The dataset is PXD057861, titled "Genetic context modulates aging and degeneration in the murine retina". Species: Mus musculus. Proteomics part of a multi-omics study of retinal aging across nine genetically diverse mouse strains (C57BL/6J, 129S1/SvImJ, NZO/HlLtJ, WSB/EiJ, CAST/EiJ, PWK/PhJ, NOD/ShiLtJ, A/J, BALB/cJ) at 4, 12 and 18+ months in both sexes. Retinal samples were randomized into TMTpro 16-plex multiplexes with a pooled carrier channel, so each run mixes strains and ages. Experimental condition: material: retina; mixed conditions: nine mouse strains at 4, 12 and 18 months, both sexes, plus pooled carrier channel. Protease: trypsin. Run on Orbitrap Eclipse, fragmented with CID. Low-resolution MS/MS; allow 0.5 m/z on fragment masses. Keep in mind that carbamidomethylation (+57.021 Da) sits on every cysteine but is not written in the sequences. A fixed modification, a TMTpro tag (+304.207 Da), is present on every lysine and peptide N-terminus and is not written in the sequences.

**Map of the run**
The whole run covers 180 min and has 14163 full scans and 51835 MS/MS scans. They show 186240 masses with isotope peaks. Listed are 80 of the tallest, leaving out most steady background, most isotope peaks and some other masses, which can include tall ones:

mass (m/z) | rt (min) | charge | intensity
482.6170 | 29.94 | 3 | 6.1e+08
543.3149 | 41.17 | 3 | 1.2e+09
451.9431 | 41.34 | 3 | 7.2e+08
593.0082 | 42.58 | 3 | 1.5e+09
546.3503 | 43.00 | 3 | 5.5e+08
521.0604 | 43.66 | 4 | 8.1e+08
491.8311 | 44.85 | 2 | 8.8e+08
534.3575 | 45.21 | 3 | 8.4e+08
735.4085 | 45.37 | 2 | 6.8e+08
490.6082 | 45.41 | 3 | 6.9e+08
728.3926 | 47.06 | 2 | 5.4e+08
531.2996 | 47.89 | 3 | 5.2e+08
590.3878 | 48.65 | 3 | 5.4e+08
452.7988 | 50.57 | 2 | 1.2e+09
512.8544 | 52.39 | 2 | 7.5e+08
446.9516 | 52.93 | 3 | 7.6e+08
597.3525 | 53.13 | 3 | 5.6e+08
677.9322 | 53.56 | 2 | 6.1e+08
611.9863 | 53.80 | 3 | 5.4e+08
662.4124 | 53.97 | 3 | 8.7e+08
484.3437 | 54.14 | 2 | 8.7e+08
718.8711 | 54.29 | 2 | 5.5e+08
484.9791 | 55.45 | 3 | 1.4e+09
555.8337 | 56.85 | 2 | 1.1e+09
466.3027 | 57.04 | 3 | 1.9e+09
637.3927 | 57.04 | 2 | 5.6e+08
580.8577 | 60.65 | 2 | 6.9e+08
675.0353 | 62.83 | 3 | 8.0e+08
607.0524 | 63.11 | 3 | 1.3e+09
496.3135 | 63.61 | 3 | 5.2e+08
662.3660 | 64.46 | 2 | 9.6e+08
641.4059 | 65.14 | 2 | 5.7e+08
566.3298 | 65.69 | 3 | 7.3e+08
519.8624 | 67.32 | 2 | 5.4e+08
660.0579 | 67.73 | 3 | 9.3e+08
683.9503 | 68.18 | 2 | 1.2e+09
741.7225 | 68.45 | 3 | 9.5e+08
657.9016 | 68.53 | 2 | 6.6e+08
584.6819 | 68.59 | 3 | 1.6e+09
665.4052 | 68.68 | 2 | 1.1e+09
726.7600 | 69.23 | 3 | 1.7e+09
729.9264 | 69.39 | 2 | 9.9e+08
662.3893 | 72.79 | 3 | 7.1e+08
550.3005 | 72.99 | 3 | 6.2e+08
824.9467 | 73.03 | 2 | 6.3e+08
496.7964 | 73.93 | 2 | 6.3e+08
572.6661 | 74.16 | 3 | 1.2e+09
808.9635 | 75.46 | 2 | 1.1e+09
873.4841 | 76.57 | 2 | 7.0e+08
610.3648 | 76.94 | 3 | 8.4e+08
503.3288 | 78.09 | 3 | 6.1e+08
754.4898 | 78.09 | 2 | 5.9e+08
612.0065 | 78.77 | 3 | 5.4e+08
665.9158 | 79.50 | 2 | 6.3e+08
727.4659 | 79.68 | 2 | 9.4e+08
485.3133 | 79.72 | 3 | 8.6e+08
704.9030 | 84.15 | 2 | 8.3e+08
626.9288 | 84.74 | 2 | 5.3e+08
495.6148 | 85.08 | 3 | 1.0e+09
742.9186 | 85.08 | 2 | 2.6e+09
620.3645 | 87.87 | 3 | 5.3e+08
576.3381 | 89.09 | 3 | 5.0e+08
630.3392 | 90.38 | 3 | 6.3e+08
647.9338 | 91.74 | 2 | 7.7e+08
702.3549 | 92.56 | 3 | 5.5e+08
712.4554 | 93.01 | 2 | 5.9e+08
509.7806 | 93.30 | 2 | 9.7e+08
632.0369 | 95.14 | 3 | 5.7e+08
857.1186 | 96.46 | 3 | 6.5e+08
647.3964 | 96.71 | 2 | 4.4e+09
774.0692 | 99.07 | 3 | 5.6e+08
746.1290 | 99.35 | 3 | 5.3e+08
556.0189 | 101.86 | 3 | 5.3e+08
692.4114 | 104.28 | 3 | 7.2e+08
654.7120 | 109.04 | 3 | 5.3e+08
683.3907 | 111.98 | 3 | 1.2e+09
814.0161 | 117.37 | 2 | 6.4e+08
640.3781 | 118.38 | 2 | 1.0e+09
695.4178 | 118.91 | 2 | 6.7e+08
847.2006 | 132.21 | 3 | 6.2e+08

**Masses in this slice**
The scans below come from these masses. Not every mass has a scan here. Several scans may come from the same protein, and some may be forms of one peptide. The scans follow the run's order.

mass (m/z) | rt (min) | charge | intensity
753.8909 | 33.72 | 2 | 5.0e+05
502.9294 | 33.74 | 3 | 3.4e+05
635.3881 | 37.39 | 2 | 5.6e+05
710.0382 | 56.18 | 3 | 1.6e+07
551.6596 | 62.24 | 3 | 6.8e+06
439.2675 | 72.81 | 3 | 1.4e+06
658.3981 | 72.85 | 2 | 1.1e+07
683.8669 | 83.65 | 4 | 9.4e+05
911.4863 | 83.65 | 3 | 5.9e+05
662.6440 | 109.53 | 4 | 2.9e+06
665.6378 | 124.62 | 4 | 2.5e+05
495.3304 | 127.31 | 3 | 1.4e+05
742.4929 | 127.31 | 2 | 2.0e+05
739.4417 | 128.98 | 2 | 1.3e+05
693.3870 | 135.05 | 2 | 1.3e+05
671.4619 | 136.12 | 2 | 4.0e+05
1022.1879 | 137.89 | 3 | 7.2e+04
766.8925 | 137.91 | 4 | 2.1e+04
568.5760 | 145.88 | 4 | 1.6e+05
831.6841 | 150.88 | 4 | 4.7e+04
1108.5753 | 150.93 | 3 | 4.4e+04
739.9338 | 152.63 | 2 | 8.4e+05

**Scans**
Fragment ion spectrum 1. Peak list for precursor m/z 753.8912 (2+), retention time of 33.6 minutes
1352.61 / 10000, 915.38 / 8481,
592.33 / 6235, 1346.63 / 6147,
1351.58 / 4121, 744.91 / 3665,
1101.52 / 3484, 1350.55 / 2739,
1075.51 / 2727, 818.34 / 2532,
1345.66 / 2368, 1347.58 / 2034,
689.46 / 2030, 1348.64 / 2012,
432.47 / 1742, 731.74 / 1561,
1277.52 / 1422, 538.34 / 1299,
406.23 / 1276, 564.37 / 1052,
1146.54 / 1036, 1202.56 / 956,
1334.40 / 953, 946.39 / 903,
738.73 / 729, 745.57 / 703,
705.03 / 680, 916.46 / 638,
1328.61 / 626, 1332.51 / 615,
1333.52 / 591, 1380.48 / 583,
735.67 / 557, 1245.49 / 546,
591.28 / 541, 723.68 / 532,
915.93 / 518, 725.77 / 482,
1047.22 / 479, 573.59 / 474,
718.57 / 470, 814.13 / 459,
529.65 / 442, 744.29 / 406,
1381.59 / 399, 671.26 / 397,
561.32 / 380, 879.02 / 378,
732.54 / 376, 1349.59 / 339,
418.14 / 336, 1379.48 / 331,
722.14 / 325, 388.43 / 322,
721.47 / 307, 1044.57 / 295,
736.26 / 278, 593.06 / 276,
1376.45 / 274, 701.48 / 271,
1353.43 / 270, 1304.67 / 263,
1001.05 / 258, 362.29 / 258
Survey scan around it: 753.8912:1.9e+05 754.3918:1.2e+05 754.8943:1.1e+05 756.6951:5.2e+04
Best candidate: TGEPEQEAVSR, high
Source protein: Drebrin-like protein (Dbnl, Q62418)
Ion assignments: b1 at 406.23, y4 at 432.47, y5 at 561.32, a3 at 564.37, b3 at 592.33, b4 or y6 at 689.46, prec-H2O++ at 744.91, y7 or b5 at 818.34, y8 at 915.38, b6 at 946.39, y9 at 1044.57, b7 at 1075.51, y10 at 1101.52, b8 at 1146.54, b9 at 1245.49, a10 at 1304.67, b10 at 1332.51, b10 isotope at 1333.52

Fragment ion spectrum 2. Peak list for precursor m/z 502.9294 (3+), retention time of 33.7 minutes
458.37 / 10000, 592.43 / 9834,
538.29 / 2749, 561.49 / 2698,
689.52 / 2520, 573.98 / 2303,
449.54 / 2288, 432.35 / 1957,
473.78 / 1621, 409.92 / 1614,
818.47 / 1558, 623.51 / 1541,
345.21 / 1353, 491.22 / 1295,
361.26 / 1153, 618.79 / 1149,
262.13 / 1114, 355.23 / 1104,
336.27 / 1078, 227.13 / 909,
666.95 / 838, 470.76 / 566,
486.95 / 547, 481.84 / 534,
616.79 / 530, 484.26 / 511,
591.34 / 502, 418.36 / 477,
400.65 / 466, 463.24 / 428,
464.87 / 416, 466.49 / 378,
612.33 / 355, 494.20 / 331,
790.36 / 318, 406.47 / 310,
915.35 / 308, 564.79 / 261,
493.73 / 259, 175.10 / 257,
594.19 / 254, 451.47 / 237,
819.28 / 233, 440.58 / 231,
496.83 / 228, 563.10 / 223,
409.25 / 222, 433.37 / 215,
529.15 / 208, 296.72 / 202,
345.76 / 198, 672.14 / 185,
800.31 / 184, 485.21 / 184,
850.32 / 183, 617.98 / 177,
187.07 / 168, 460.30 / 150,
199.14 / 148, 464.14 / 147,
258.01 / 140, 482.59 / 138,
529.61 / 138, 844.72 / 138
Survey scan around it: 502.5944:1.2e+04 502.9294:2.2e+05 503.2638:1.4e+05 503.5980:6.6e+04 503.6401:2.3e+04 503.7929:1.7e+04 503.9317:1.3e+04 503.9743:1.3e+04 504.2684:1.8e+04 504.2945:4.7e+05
The same neutral mass as scan 1, at another charge and at about the same time. The peaks in common include scan 1's b1, b3, y4 and y5.
Best candidate: TGEPEQEAVSR, high
Source protein: Drebrin-like protein (Dbnl, Q62418)
Ion assignments: y1 at 175.10, y2 at 262.13, y6++ or b4++ at 345.21, y3 at 361.26, b1 at 406.47, y7++ or b5++ at 409.92, y4 at 432.35, y4 isotope at 433.37, y8-H2O++ at 449.54, y8++ at 458.37, b2 at 463.24, b2 isotope at 464.14, b6-H2O++ at 464.87, b6++ at 473.78, b7++ at 538.29, y5 at 561.49, b8++ at 573.98, b3 at 592.43, b9++ at 623.51, b10++ at 666.95, y6 or b4 at 689.52, y7 or b5 at 818.47

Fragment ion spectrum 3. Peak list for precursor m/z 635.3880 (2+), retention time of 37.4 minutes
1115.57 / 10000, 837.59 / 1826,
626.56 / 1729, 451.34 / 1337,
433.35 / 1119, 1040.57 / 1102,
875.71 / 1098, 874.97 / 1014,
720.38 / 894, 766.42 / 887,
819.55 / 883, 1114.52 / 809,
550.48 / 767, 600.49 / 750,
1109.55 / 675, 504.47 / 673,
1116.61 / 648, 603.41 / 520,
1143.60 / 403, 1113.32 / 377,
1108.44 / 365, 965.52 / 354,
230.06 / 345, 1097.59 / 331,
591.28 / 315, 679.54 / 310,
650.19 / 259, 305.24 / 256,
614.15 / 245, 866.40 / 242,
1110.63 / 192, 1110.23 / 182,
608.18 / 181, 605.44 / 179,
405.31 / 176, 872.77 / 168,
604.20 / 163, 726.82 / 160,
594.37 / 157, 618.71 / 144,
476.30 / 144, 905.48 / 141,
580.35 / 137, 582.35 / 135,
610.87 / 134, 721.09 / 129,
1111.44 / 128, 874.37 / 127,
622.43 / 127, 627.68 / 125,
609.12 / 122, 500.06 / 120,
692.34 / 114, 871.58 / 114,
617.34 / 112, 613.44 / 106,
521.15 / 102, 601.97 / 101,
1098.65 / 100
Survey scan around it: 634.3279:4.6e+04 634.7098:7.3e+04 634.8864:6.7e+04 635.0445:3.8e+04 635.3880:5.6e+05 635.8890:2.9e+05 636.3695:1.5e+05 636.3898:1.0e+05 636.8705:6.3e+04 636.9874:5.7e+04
Best candidate: AGATDVK, fairly high
Source protein: Titin (Ttn, A2ASS6)
Ion assignments: b2 at 433.35, y1 at 451.34, b3 at 504.47, y2 at 550.48, b4 at 605.44, prec-H2O++ at 626.56, b5 at 720.38, y4 at 766.42, b6 at 819.55, y5 at 837.59

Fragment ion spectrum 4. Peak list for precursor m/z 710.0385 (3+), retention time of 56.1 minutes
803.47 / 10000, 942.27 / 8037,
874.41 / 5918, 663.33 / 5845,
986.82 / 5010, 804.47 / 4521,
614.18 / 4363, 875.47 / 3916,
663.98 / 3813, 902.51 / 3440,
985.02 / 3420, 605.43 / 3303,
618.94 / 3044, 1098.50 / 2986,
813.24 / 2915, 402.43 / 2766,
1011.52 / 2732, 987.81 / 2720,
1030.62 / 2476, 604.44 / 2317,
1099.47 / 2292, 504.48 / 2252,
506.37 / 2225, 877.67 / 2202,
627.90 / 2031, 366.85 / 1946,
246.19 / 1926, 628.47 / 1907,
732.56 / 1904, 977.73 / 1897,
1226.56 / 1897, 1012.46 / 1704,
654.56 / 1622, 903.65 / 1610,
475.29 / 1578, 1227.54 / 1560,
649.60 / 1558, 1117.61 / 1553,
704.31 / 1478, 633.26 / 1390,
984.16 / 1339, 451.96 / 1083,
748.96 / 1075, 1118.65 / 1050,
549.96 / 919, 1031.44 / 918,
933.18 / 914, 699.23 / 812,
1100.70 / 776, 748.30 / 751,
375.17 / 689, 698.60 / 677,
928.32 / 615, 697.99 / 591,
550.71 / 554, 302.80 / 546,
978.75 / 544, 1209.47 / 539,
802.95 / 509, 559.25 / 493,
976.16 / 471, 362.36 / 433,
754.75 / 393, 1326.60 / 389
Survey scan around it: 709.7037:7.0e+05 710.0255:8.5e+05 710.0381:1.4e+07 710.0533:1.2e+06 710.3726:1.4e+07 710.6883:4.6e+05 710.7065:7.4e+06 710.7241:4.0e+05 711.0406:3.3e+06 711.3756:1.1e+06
Best candidate: GIEQAVQSHAVAEEEAR, high
Source protein: MICOS complex subunit Mic60 (Immt, Q8CAQ8)
Ion assignments: y2 at 246.19, b3++ at 302.80, b1 at 362.36, b4++ or y10+++ at 366.85, y3 at 375.17, y7++ or b5++ at 402.43, b6++ at 451.96, b2 at 475.29, y9++ at 506.37, y10++ at 549.96, b8++ at 559.25, b3 at 604.44, y11++ at 614.18, b9-H2O++ at 618.94, b9++ at 627.90, y5 at 633.26, b10-H2O++ or y12-H2O++ at 654.56, y12++ or b10++ at 663.33, y13++ at 699.23, y6 at 704.31, b4 at 732.56, b12++ at 748.30, y7 or b5 at 803.47, b13++ at 813.24, y8 at 874.41, y8 isotope at 875.47, b14++ at 877.67, b6 at 902.51, b6 isotope at 903.65, b15-H2O++ at 933.18, b15++ at 942.27, b16++ at 977.73, y9 at 1011.52, y9 isotope at 1012.46, b7 at 1030.62, b7 isotope at 1031.44, y10 at 1098.50, y10 isotope at 1099.47, b8 at 1117.61, b8 isotope at 1118.65, y11 at 1226.56, y11 isotope at 1227.54

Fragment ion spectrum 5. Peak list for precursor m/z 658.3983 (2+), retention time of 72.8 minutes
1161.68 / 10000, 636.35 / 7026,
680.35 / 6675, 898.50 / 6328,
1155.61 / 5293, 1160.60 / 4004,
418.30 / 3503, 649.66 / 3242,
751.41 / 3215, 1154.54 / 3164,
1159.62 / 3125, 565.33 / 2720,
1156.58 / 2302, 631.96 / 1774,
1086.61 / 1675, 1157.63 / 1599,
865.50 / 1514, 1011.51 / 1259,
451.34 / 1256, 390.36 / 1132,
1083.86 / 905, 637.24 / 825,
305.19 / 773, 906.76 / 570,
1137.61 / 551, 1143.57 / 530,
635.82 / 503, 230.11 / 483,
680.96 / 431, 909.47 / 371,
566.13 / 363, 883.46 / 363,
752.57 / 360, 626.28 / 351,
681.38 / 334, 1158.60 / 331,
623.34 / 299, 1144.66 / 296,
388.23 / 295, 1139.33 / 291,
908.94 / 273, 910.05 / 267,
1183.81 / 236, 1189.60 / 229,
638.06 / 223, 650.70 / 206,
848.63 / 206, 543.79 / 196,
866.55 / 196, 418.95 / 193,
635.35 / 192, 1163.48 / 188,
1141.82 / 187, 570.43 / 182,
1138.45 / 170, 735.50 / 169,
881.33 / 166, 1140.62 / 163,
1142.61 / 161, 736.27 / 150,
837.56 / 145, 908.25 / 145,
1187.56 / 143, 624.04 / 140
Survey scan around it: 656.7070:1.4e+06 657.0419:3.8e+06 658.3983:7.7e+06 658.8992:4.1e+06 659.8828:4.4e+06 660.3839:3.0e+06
Best candidate: IFAGGDK, high
Source protein: Neuronal growth regulator 1 (Negr1, Q80Z24)
Ion assignments: a1 at 390.36, b1 at 418.30, y1 at 451.34, b2 at 565.33, y3 at 623.34, b3 at 636.35, b3 isotope at 637.24, prec-H2O++ at 649.66, y4 at 680.35, y5 at 751.41, y5 isotope at 752.57, b6 at 865.50, b6 isotope at 866.55, y6 at 898.50

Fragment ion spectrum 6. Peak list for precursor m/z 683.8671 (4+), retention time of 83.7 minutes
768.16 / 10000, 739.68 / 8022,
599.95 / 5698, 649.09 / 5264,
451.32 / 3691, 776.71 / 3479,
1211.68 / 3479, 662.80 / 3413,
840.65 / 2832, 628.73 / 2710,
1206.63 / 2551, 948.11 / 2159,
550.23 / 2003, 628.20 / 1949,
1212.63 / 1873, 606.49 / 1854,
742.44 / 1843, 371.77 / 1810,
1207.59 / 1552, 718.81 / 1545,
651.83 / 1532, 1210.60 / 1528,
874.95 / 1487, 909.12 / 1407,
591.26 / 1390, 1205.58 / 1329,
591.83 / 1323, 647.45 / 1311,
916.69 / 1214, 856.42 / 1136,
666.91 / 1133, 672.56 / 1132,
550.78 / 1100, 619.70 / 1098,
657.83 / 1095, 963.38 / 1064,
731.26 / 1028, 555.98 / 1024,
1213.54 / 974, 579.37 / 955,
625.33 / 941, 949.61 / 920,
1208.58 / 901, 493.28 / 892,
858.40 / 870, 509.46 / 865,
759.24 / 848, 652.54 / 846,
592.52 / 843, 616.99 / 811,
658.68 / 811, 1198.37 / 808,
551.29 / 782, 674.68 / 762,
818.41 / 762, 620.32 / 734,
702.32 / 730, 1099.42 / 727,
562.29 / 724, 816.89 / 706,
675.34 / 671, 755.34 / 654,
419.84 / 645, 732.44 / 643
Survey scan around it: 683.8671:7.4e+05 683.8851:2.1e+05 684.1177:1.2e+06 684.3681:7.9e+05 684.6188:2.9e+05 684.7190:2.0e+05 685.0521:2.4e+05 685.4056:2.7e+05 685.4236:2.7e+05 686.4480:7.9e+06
Best candidate: ESTSFQDVGPQAPVGSVYQK, high
Source protein: Drebrin-like protein (Dbnl, Q62418)
Ion assignments: y3++ at 371.77, y1 at 451.32, a2 or y6++ at 493.28, y2-NH3 at 562.29, y2 at 579.37, b8++ at 599.95, y11++ at 739.68, y3 at 742.44, y12++ at 768.16, b12++ at 776.71, b5 at 856.42, b7 at 1099.42

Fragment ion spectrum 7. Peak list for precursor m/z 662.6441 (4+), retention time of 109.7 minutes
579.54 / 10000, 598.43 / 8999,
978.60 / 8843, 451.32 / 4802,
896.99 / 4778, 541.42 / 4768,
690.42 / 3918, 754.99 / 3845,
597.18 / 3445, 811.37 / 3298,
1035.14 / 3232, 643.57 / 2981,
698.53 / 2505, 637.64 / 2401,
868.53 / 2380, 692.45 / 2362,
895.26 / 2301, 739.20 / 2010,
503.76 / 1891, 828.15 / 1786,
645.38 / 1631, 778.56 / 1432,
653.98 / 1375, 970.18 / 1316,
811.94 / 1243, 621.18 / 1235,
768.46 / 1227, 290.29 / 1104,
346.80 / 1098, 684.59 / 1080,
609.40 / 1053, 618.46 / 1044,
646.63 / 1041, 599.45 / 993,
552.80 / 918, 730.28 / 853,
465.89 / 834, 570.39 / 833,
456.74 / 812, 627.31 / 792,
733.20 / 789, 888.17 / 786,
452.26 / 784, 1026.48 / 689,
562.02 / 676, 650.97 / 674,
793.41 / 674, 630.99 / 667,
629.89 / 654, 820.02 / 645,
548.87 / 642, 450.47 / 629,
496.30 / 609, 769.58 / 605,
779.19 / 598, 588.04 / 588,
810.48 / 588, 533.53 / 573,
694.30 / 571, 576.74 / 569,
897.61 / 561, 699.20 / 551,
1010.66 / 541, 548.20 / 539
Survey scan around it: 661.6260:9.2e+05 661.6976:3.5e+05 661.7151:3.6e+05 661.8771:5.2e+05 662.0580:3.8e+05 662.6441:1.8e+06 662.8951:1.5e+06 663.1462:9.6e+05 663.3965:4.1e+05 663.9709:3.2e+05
Best candidate: SKEEALELINGYIQK, high
Source protein: Peptidyl-prolyl cis-trans isomerase NIMA-interacting 1 (Pin1, Q9QUR7)
Ion assignments: y2++ at 290.29, y3++ at 346.80, y1 at 451.32, y1 isotope at 452.26, y5++ at 456.74, y7++ at 570.39, y2 at 579.54, y3 at 692.45, b7++ at 698.53, b8++ at 754.99, b9++ at 811.37, b10++ at 868.53, b11++ at 896.99, b12++ at 978.60, b13++ at 1035.14

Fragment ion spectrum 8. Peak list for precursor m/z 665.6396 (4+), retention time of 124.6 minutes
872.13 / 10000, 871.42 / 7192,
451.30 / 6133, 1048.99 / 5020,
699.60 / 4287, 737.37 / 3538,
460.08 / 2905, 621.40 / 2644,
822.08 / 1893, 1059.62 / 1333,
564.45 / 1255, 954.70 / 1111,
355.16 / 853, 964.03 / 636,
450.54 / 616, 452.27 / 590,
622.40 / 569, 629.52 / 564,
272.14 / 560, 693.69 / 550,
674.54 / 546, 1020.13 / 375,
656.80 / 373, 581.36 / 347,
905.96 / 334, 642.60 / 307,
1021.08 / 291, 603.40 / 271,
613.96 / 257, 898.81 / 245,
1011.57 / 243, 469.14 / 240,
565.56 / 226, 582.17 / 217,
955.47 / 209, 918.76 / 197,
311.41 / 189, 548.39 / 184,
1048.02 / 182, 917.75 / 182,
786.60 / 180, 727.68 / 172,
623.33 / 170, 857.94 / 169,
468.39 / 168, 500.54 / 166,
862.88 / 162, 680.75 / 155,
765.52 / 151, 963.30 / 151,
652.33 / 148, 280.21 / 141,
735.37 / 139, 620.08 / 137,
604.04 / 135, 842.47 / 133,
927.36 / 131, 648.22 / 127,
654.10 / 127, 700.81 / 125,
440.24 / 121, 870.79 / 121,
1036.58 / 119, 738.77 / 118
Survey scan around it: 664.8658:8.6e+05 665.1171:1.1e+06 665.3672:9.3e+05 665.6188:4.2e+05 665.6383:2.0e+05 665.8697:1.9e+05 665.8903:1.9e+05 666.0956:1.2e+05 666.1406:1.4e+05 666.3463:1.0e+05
Best candidate: LISSEDVLHSWAVPSLGLK, high
Source protein: Cytochrome c oxidase subunit 2 (Mtco2, P00405)
Ion assignments: y1 at 451.30, y1 isotope at 452.27, y6++ at 460.08, y2 at 564.45, y2 isotope at 565.56, y3 at 621.40, y3 isotope at 622.40, b10++ at 693.69, b12++ at 822.08, b13++ at 871.42, b15-H2O++ at 954.70, b16++ at 1020.13, b17++ at 1048.99

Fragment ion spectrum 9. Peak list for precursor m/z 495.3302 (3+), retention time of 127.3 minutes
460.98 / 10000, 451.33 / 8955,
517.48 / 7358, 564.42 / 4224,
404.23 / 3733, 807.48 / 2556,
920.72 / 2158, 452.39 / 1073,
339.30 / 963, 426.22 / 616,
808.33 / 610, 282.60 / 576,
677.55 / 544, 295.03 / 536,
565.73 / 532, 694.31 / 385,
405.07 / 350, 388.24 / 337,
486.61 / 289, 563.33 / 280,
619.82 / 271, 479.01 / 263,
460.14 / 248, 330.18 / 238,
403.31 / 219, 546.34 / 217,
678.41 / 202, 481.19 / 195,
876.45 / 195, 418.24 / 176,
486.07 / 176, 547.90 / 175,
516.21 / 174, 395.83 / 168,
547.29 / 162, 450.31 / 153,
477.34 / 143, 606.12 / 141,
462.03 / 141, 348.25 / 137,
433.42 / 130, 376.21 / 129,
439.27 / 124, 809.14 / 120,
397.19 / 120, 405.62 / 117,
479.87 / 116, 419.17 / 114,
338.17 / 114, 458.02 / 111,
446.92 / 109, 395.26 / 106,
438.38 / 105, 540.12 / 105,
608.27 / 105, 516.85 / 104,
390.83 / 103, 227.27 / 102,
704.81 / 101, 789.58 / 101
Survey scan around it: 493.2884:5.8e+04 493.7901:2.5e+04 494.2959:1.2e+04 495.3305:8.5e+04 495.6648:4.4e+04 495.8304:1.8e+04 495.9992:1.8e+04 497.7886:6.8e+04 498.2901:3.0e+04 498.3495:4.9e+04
Best candidate: FILEILK, fairly high or FLLELLK, very low
These differ only by I and L, which have the same mass.
Source protein: Titin (Ttn, A2ASS6) (or a close relative)
Ion assignments for the first candidate: y3++ at 339.30, b4++ or y4++ at 404.23, y1 at 451.33, y2 at 564.42, y3 at 677.55, b4 at 807.48, b4 isotope at 808.33, b5 at 920.72

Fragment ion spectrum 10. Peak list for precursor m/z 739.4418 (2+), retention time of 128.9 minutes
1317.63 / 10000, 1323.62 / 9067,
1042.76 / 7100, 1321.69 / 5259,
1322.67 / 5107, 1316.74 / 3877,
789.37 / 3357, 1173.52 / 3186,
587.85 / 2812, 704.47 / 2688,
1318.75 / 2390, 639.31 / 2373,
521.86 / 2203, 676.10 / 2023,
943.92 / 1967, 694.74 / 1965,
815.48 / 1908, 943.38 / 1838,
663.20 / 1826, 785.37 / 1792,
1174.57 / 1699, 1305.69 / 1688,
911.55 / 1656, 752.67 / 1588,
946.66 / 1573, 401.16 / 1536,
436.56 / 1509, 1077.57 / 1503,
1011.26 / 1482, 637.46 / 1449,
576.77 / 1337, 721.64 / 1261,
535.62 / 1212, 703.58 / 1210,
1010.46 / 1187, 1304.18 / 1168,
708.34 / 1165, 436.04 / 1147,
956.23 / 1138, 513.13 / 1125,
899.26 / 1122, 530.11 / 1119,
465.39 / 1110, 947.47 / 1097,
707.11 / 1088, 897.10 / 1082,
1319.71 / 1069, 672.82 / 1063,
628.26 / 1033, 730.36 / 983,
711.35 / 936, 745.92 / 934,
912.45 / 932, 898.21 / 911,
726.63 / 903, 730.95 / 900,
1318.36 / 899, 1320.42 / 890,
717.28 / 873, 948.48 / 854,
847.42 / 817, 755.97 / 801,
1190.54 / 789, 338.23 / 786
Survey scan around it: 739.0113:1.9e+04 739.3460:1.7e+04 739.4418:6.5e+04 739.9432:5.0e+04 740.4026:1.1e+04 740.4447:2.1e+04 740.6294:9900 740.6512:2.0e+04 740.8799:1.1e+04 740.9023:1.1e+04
Best candidate: MVQALTELLR, high
Source protein: Histone-lysine N-methyltransferase 2B (Kmt2b, O08550)
Ion assignments: y3 at 401.16, y9++ at 521.86, b3 at 663.20, b4-NH3 at 717.28, prec-H2O++ at 730.36, y7 at 815.48, b5 at 847.42, y8 at 943.38, y9 at 1042.76, b7 at 1077.57, b8 at 1190.54

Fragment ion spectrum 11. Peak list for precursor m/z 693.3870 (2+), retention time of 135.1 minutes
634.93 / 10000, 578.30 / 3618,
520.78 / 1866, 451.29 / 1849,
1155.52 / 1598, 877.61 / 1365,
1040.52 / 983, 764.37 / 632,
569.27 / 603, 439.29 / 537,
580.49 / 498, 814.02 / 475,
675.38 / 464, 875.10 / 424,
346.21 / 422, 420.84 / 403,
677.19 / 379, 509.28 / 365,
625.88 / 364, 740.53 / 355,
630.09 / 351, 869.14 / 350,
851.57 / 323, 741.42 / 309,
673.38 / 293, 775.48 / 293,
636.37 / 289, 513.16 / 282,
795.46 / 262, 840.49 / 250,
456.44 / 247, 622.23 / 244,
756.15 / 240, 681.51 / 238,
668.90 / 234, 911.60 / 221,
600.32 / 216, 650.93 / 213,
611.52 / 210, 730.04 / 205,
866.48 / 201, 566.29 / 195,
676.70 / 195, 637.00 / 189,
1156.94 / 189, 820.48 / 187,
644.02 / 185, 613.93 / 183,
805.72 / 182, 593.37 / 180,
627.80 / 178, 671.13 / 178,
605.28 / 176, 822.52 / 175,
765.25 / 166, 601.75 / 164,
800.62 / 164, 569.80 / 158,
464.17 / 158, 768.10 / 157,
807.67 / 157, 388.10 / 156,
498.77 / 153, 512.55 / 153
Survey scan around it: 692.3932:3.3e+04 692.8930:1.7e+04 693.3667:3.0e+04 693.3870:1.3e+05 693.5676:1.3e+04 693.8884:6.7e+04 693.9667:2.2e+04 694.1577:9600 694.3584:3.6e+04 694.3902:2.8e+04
Best candidate: NTPFLYDLV, high
Source protein: Histone-binding protein RBBP4 (Rbbp4, Q60972) (or a close relative)
Ion assignments: y3 at 346.21, y4 at 509.28, b3-NH3 at 600.32, y5 at 622.23, b4 at 764.37, b4 isotope at 765.25, y7 at 866.48, b5 at 877.61, b6 at 1040.52, b7 at 1155.52

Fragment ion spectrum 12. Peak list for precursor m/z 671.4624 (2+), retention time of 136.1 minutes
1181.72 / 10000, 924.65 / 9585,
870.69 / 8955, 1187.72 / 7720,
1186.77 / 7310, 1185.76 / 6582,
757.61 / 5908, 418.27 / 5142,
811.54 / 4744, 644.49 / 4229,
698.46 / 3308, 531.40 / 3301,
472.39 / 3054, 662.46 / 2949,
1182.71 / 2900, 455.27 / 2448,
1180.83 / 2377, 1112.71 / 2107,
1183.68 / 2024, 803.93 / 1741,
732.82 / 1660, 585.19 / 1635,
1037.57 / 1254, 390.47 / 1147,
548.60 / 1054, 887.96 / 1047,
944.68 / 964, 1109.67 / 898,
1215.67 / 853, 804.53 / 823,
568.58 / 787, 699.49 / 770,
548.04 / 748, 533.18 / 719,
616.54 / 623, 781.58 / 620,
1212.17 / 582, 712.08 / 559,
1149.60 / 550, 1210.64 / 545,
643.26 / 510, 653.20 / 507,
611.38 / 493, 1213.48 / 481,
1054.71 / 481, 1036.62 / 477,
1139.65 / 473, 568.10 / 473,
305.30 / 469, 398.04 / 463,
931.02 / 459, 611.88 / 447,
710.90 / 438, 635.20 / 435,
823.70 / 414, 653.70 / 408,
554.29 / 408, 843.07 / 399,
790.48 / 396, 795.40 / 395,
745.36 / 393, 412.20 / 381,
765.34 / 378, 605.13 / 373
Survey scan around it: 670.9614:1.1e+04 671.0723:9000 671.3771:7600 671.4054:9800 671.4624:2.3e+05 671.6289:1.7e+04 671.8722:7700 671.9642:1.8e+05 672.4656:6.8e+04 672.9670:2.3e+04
Best candidate: LLLLLPSLR, high
Source protein: Photoreceptor-specific nuclear receptor (Nr2e3, Q9QXZ7)
Ion assignments: a1 at 390.47, b1 at 418.27, y4-NH3 at 455.27, y4 at 472.39, b2 at 531.40, a3 at 616.54, b3 at 644.49, prec-H2O++ at 662.46, y6 at 698.46, y6 isotope at 699.49, b4 at 757.61, y7 at 811.54, b5 at 870.69, y8 at 924.65, b7 at 1054.71

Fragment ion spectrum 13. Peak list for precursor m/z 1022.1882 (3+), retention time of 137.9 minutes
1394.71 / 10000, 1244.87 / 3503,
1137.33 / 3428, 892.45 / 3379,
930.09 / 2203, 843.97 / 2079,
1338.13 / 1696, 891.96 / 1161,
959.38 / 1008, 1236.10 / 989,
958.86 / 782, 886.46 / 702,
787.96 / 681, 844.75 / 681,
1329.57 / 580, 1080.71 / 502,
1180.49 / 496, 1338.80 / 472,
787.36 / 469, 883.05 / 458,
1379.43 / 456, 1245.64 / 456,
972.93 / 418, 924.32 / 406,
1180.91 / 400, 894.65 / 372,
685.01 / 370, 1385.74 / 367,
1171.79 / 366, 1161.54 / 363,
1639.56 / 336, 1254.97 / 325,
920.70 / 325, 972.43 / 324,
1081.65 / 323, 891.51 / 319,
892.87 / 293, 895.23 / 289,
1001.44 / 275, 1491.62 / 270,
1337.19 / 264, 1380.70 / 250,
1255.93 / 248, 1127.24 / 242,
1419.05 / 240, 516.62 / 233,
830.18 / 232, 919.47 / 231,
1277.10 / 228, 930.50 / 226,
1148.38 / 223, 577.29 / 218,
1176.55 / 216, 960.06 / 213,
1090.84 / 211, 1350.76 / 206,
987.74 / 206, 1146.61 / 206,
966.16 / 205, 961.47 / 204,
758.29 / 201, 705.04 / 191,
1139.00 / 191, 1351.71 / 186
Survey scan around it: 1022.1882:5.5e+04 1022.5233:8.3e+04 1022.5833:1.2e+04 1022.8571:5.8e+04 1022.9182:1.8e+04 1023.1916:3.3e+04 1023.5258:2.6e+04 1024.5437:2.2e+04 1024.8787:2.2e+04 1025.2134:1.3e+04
Best candidate: KIDSDSDGFLTENELSQWIQM, high
Source protein: Reticulocalbin-2 (Rcn2, Q8BP92)
Ion assignments: y4 at 577.29, b10++ at 843.97, b11++ at 894.65, b12++ at 959.38, b14++ at 1080.71, b15++ at 1137.33, b17-NH3++ or b17-H2O++ at 1236.10, b17++ at 1244.87, b18++ at 1338.13, b19++ at 1394.71, y12 at 1491.62

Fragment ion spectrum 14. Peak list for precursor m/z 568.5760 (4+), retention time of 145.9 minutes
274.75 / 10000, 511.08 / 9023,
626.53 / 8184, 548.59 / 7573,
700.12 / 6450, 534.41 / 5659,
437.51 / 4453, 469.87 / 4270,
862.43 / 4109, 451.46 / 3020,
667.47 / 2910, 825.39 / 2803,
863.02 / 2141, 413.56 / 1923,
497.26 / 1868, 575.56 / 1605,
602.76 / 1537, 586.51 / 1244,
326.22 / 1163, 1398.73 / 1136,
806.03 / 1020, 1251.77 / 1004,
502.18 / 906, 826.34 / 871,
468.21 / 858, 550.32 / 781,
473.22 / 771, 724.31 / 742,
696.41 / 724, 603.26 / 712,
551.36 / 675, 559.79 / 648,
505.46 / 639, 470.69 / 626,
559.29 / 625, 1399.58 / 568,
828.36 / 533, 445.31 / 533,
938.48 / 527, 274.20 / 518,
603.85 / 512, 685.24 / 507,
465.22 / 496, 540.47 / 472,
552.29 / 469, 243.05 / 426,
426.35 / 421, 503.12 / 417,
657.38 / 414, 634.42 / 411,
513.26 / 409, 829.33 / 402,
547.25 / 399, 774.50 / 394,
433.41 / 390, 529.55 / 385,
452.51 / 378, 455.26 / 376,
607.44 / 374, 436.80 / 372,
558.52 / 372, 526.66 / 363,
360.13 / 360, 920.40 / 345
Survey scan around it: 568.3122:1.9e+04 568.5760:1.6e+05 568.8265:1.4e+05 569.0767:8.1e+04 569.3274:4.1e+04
Best candidate: YVEELEALFPDLPK, high
Source protein: Exopolyphosphatase PRUNE1 (Prune1, Q8BIW1)
Ion assignments: y2++ at 274.75, b4++ at 413.56, y1-H2O at 433.41, y5++ at 437.51, y1 at 451.46, y1 isotope at 452.51, b1 at 468.21, b5++ at 469.87, y6++ at 511.08, b6++ at 534.41, y2 at 548.59, y8++ at 602.76, b8++ at 626.53, y9++ at 667.47, b3 at 696.41, b9++ at 700.12, y10++ at 724.31, b11++ at 806.03, b4 at 825.39, b4 isotope at 826.34, b12++ at 862.43, b5 at 938.48, b8 at 1251.77, b9 at 1398.73, b9 isotope at 1399.58

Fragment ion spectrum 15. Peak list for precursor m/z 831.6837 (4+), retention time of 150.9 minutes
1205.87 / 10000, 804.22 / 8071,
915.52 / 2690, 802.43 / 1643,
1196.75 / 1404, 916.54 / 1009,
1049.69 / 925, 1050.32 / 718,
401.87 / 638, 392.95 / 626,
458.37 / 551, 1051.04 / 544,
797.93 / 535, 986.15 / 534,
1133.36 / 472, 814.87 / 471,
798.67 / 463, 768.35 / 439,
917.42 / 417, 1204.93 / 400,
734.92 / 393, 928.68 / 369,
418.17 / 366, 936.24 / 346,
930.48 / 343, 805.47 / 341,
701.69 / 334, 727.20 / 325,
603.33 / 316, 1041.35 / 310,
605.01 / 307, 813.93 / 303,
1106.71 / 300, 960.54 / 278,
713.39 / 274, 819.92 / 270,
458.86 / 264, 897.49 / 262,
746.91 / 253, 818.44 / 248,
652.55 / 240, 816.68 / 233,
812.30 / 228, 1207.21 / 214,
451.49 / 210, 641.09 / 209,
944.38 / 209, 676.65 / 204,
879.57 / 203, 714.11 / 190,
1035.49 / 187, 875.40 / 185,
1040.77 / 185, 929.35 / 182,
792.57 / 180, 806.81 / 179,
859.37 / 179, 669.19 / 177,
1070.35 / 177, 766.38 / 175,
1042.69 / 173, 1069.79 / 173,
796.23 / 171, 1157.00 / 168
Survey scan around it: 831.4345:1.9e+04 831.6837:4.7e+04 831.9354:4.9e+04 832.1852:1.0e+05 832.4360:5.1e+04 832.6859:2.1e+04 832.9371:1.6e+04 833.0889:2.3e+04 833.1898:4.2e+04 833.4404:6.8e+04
Best candidate: LPDTALPTLQNGTAVMDLVWDPFDPHR, fairly high
Source protein: Coronin-7 (Coro7, Q9D2V7)
Ion assignments: b1 at 418.17, b4-H2O at 713.39, y6 at 768.35, b5 at 802.43, y21+++ at 804.22, b6-H2O at 897.49, b6 at 915.52, b6 isotope at 916.54, y18++ at 1049.69

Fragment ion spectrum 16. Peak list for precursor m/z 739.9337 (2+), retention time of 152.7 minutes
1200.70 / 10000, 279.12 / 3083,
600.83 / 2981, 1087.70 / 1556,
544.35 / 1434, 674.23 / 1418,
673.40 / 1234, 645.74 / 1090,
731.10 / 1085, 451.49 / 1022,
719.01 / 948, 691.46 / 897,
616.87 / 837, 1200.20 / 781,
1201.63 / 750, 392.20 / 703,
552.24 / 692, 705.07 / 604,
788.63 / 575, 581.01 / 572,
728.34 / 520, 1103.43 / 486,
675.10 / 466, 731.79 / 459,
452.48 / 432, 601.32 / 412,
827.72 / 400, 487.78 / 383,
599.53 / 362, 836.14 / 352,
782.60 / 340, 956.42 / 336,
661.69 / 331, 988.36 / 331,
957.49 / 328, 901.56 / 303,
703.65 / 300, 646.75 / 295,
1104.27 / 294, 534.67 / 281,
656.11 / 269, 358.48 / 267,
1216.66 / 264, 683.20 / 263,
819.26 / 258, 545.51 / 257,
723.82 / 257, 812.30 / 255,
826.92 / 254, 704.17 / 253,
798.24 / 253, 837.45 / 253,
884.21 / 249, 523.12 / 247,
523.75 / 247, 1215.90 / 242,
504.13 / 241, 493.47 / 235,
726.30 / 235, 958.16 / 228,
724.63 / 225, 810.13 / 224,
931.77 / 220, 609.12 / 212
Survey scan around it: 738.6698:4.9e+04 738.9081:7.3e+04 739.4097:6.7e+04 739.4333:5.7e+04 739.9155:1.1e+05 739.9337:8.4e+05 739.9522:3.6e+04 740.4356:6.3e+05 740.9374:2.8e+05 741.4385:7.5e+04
Best candidate: VSSLPWLLPY, high
Source protein: Isoamyl acetate-hydrolyzing esterase 1 homolog (Iah1, Q9DB29)
Ion assignments: y2 at 279.12, y3 at 392.20, b4-H2O at 673.40, y5 or b4 at 691.46, prec-H2O++ at 731.10, y7 at 901.56, b7 at 1087.70, b8 at 1200.70, b8 isotope at 1201.63

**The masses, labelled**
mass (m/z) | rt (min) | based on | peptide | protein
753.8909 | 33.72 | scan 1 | TGEPEQEAVSR | Dbnl
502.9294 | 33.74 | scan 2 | TGEPEQEAVSR | Dbnl
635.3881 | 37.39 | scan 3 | AGATDVK | Ttn
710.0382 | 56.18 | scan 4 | GIEQAVQSHAVAEEEAR | Immt
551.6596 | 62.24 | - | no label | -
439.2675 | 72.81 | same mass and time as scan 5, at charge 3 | IFAGGDK | Negr1
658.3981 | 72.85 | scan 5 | IFAGGDK | Negr1
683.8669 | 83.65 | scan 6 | ESTSFQDVGPQAPVGSVYQK | Dbnl
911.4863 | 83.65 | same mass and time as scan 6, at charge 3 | ESTSFQDVGPQAPVGSVYQK | Dbnl
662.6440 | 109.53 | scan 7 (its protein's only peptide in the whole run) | SKEEALELINGYIQK | Pin1 (rests on one peptide)
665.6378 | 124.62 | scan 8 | LISSEDVLHSWAVPSLGLK | Mtco2
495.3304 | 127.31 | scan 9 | FILEILK | Ttn (or a close relative)
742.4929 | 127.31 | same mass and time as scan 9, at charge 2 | FILEILK | Ttn (or a close relative)
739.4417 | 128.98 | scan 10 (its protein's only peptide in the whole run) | MVQALTELLR | Kmt2b (rests on one peptide)
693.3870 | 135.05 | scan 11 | NTPFLYDLV | Rbbp4 (or a close relative)
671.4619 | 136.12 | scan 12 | LLLLLPSLR | Nr2e3
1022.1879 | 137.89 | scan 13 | KIDSDSDGFLTENELSQWIQM | Rcn2
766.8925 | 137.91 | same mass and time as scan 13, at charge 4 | KIDSDSDGFLTENELSQWIQM | Rcn2
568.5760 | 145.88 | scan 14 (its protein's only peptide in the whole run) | YVEELEALFPDLPK | Prune1 (rests on one peptide)
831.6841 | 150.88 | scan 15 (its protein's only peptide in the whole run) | LPDTALPTLQNGTAVMDLVWDPFDPHR | Coro7 (rests on one peptide)
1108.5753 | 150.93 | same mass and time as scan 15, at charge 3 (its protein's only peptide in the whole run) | LPDTALPTLQNGTAVMDLVWDPFDPHR | Coro7 (rests on one peptide)
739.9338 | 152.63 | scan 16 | VSSLPWLLPY | Iah1

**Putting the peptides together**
- Scans 1, 2 and 6: 2 peptides of Drebrin-like protein (Dbnl, Q62418). These scans cover residues 145-164 and 240-250 of its 436 residues.
- Scans 3 and 9: 2 peptides of Titin (Ttn, A2ASS6). These scans cover residues 34696-34702 and 34852-34858 of its 35213 residues. 1 of the peptides could also come from a close relative.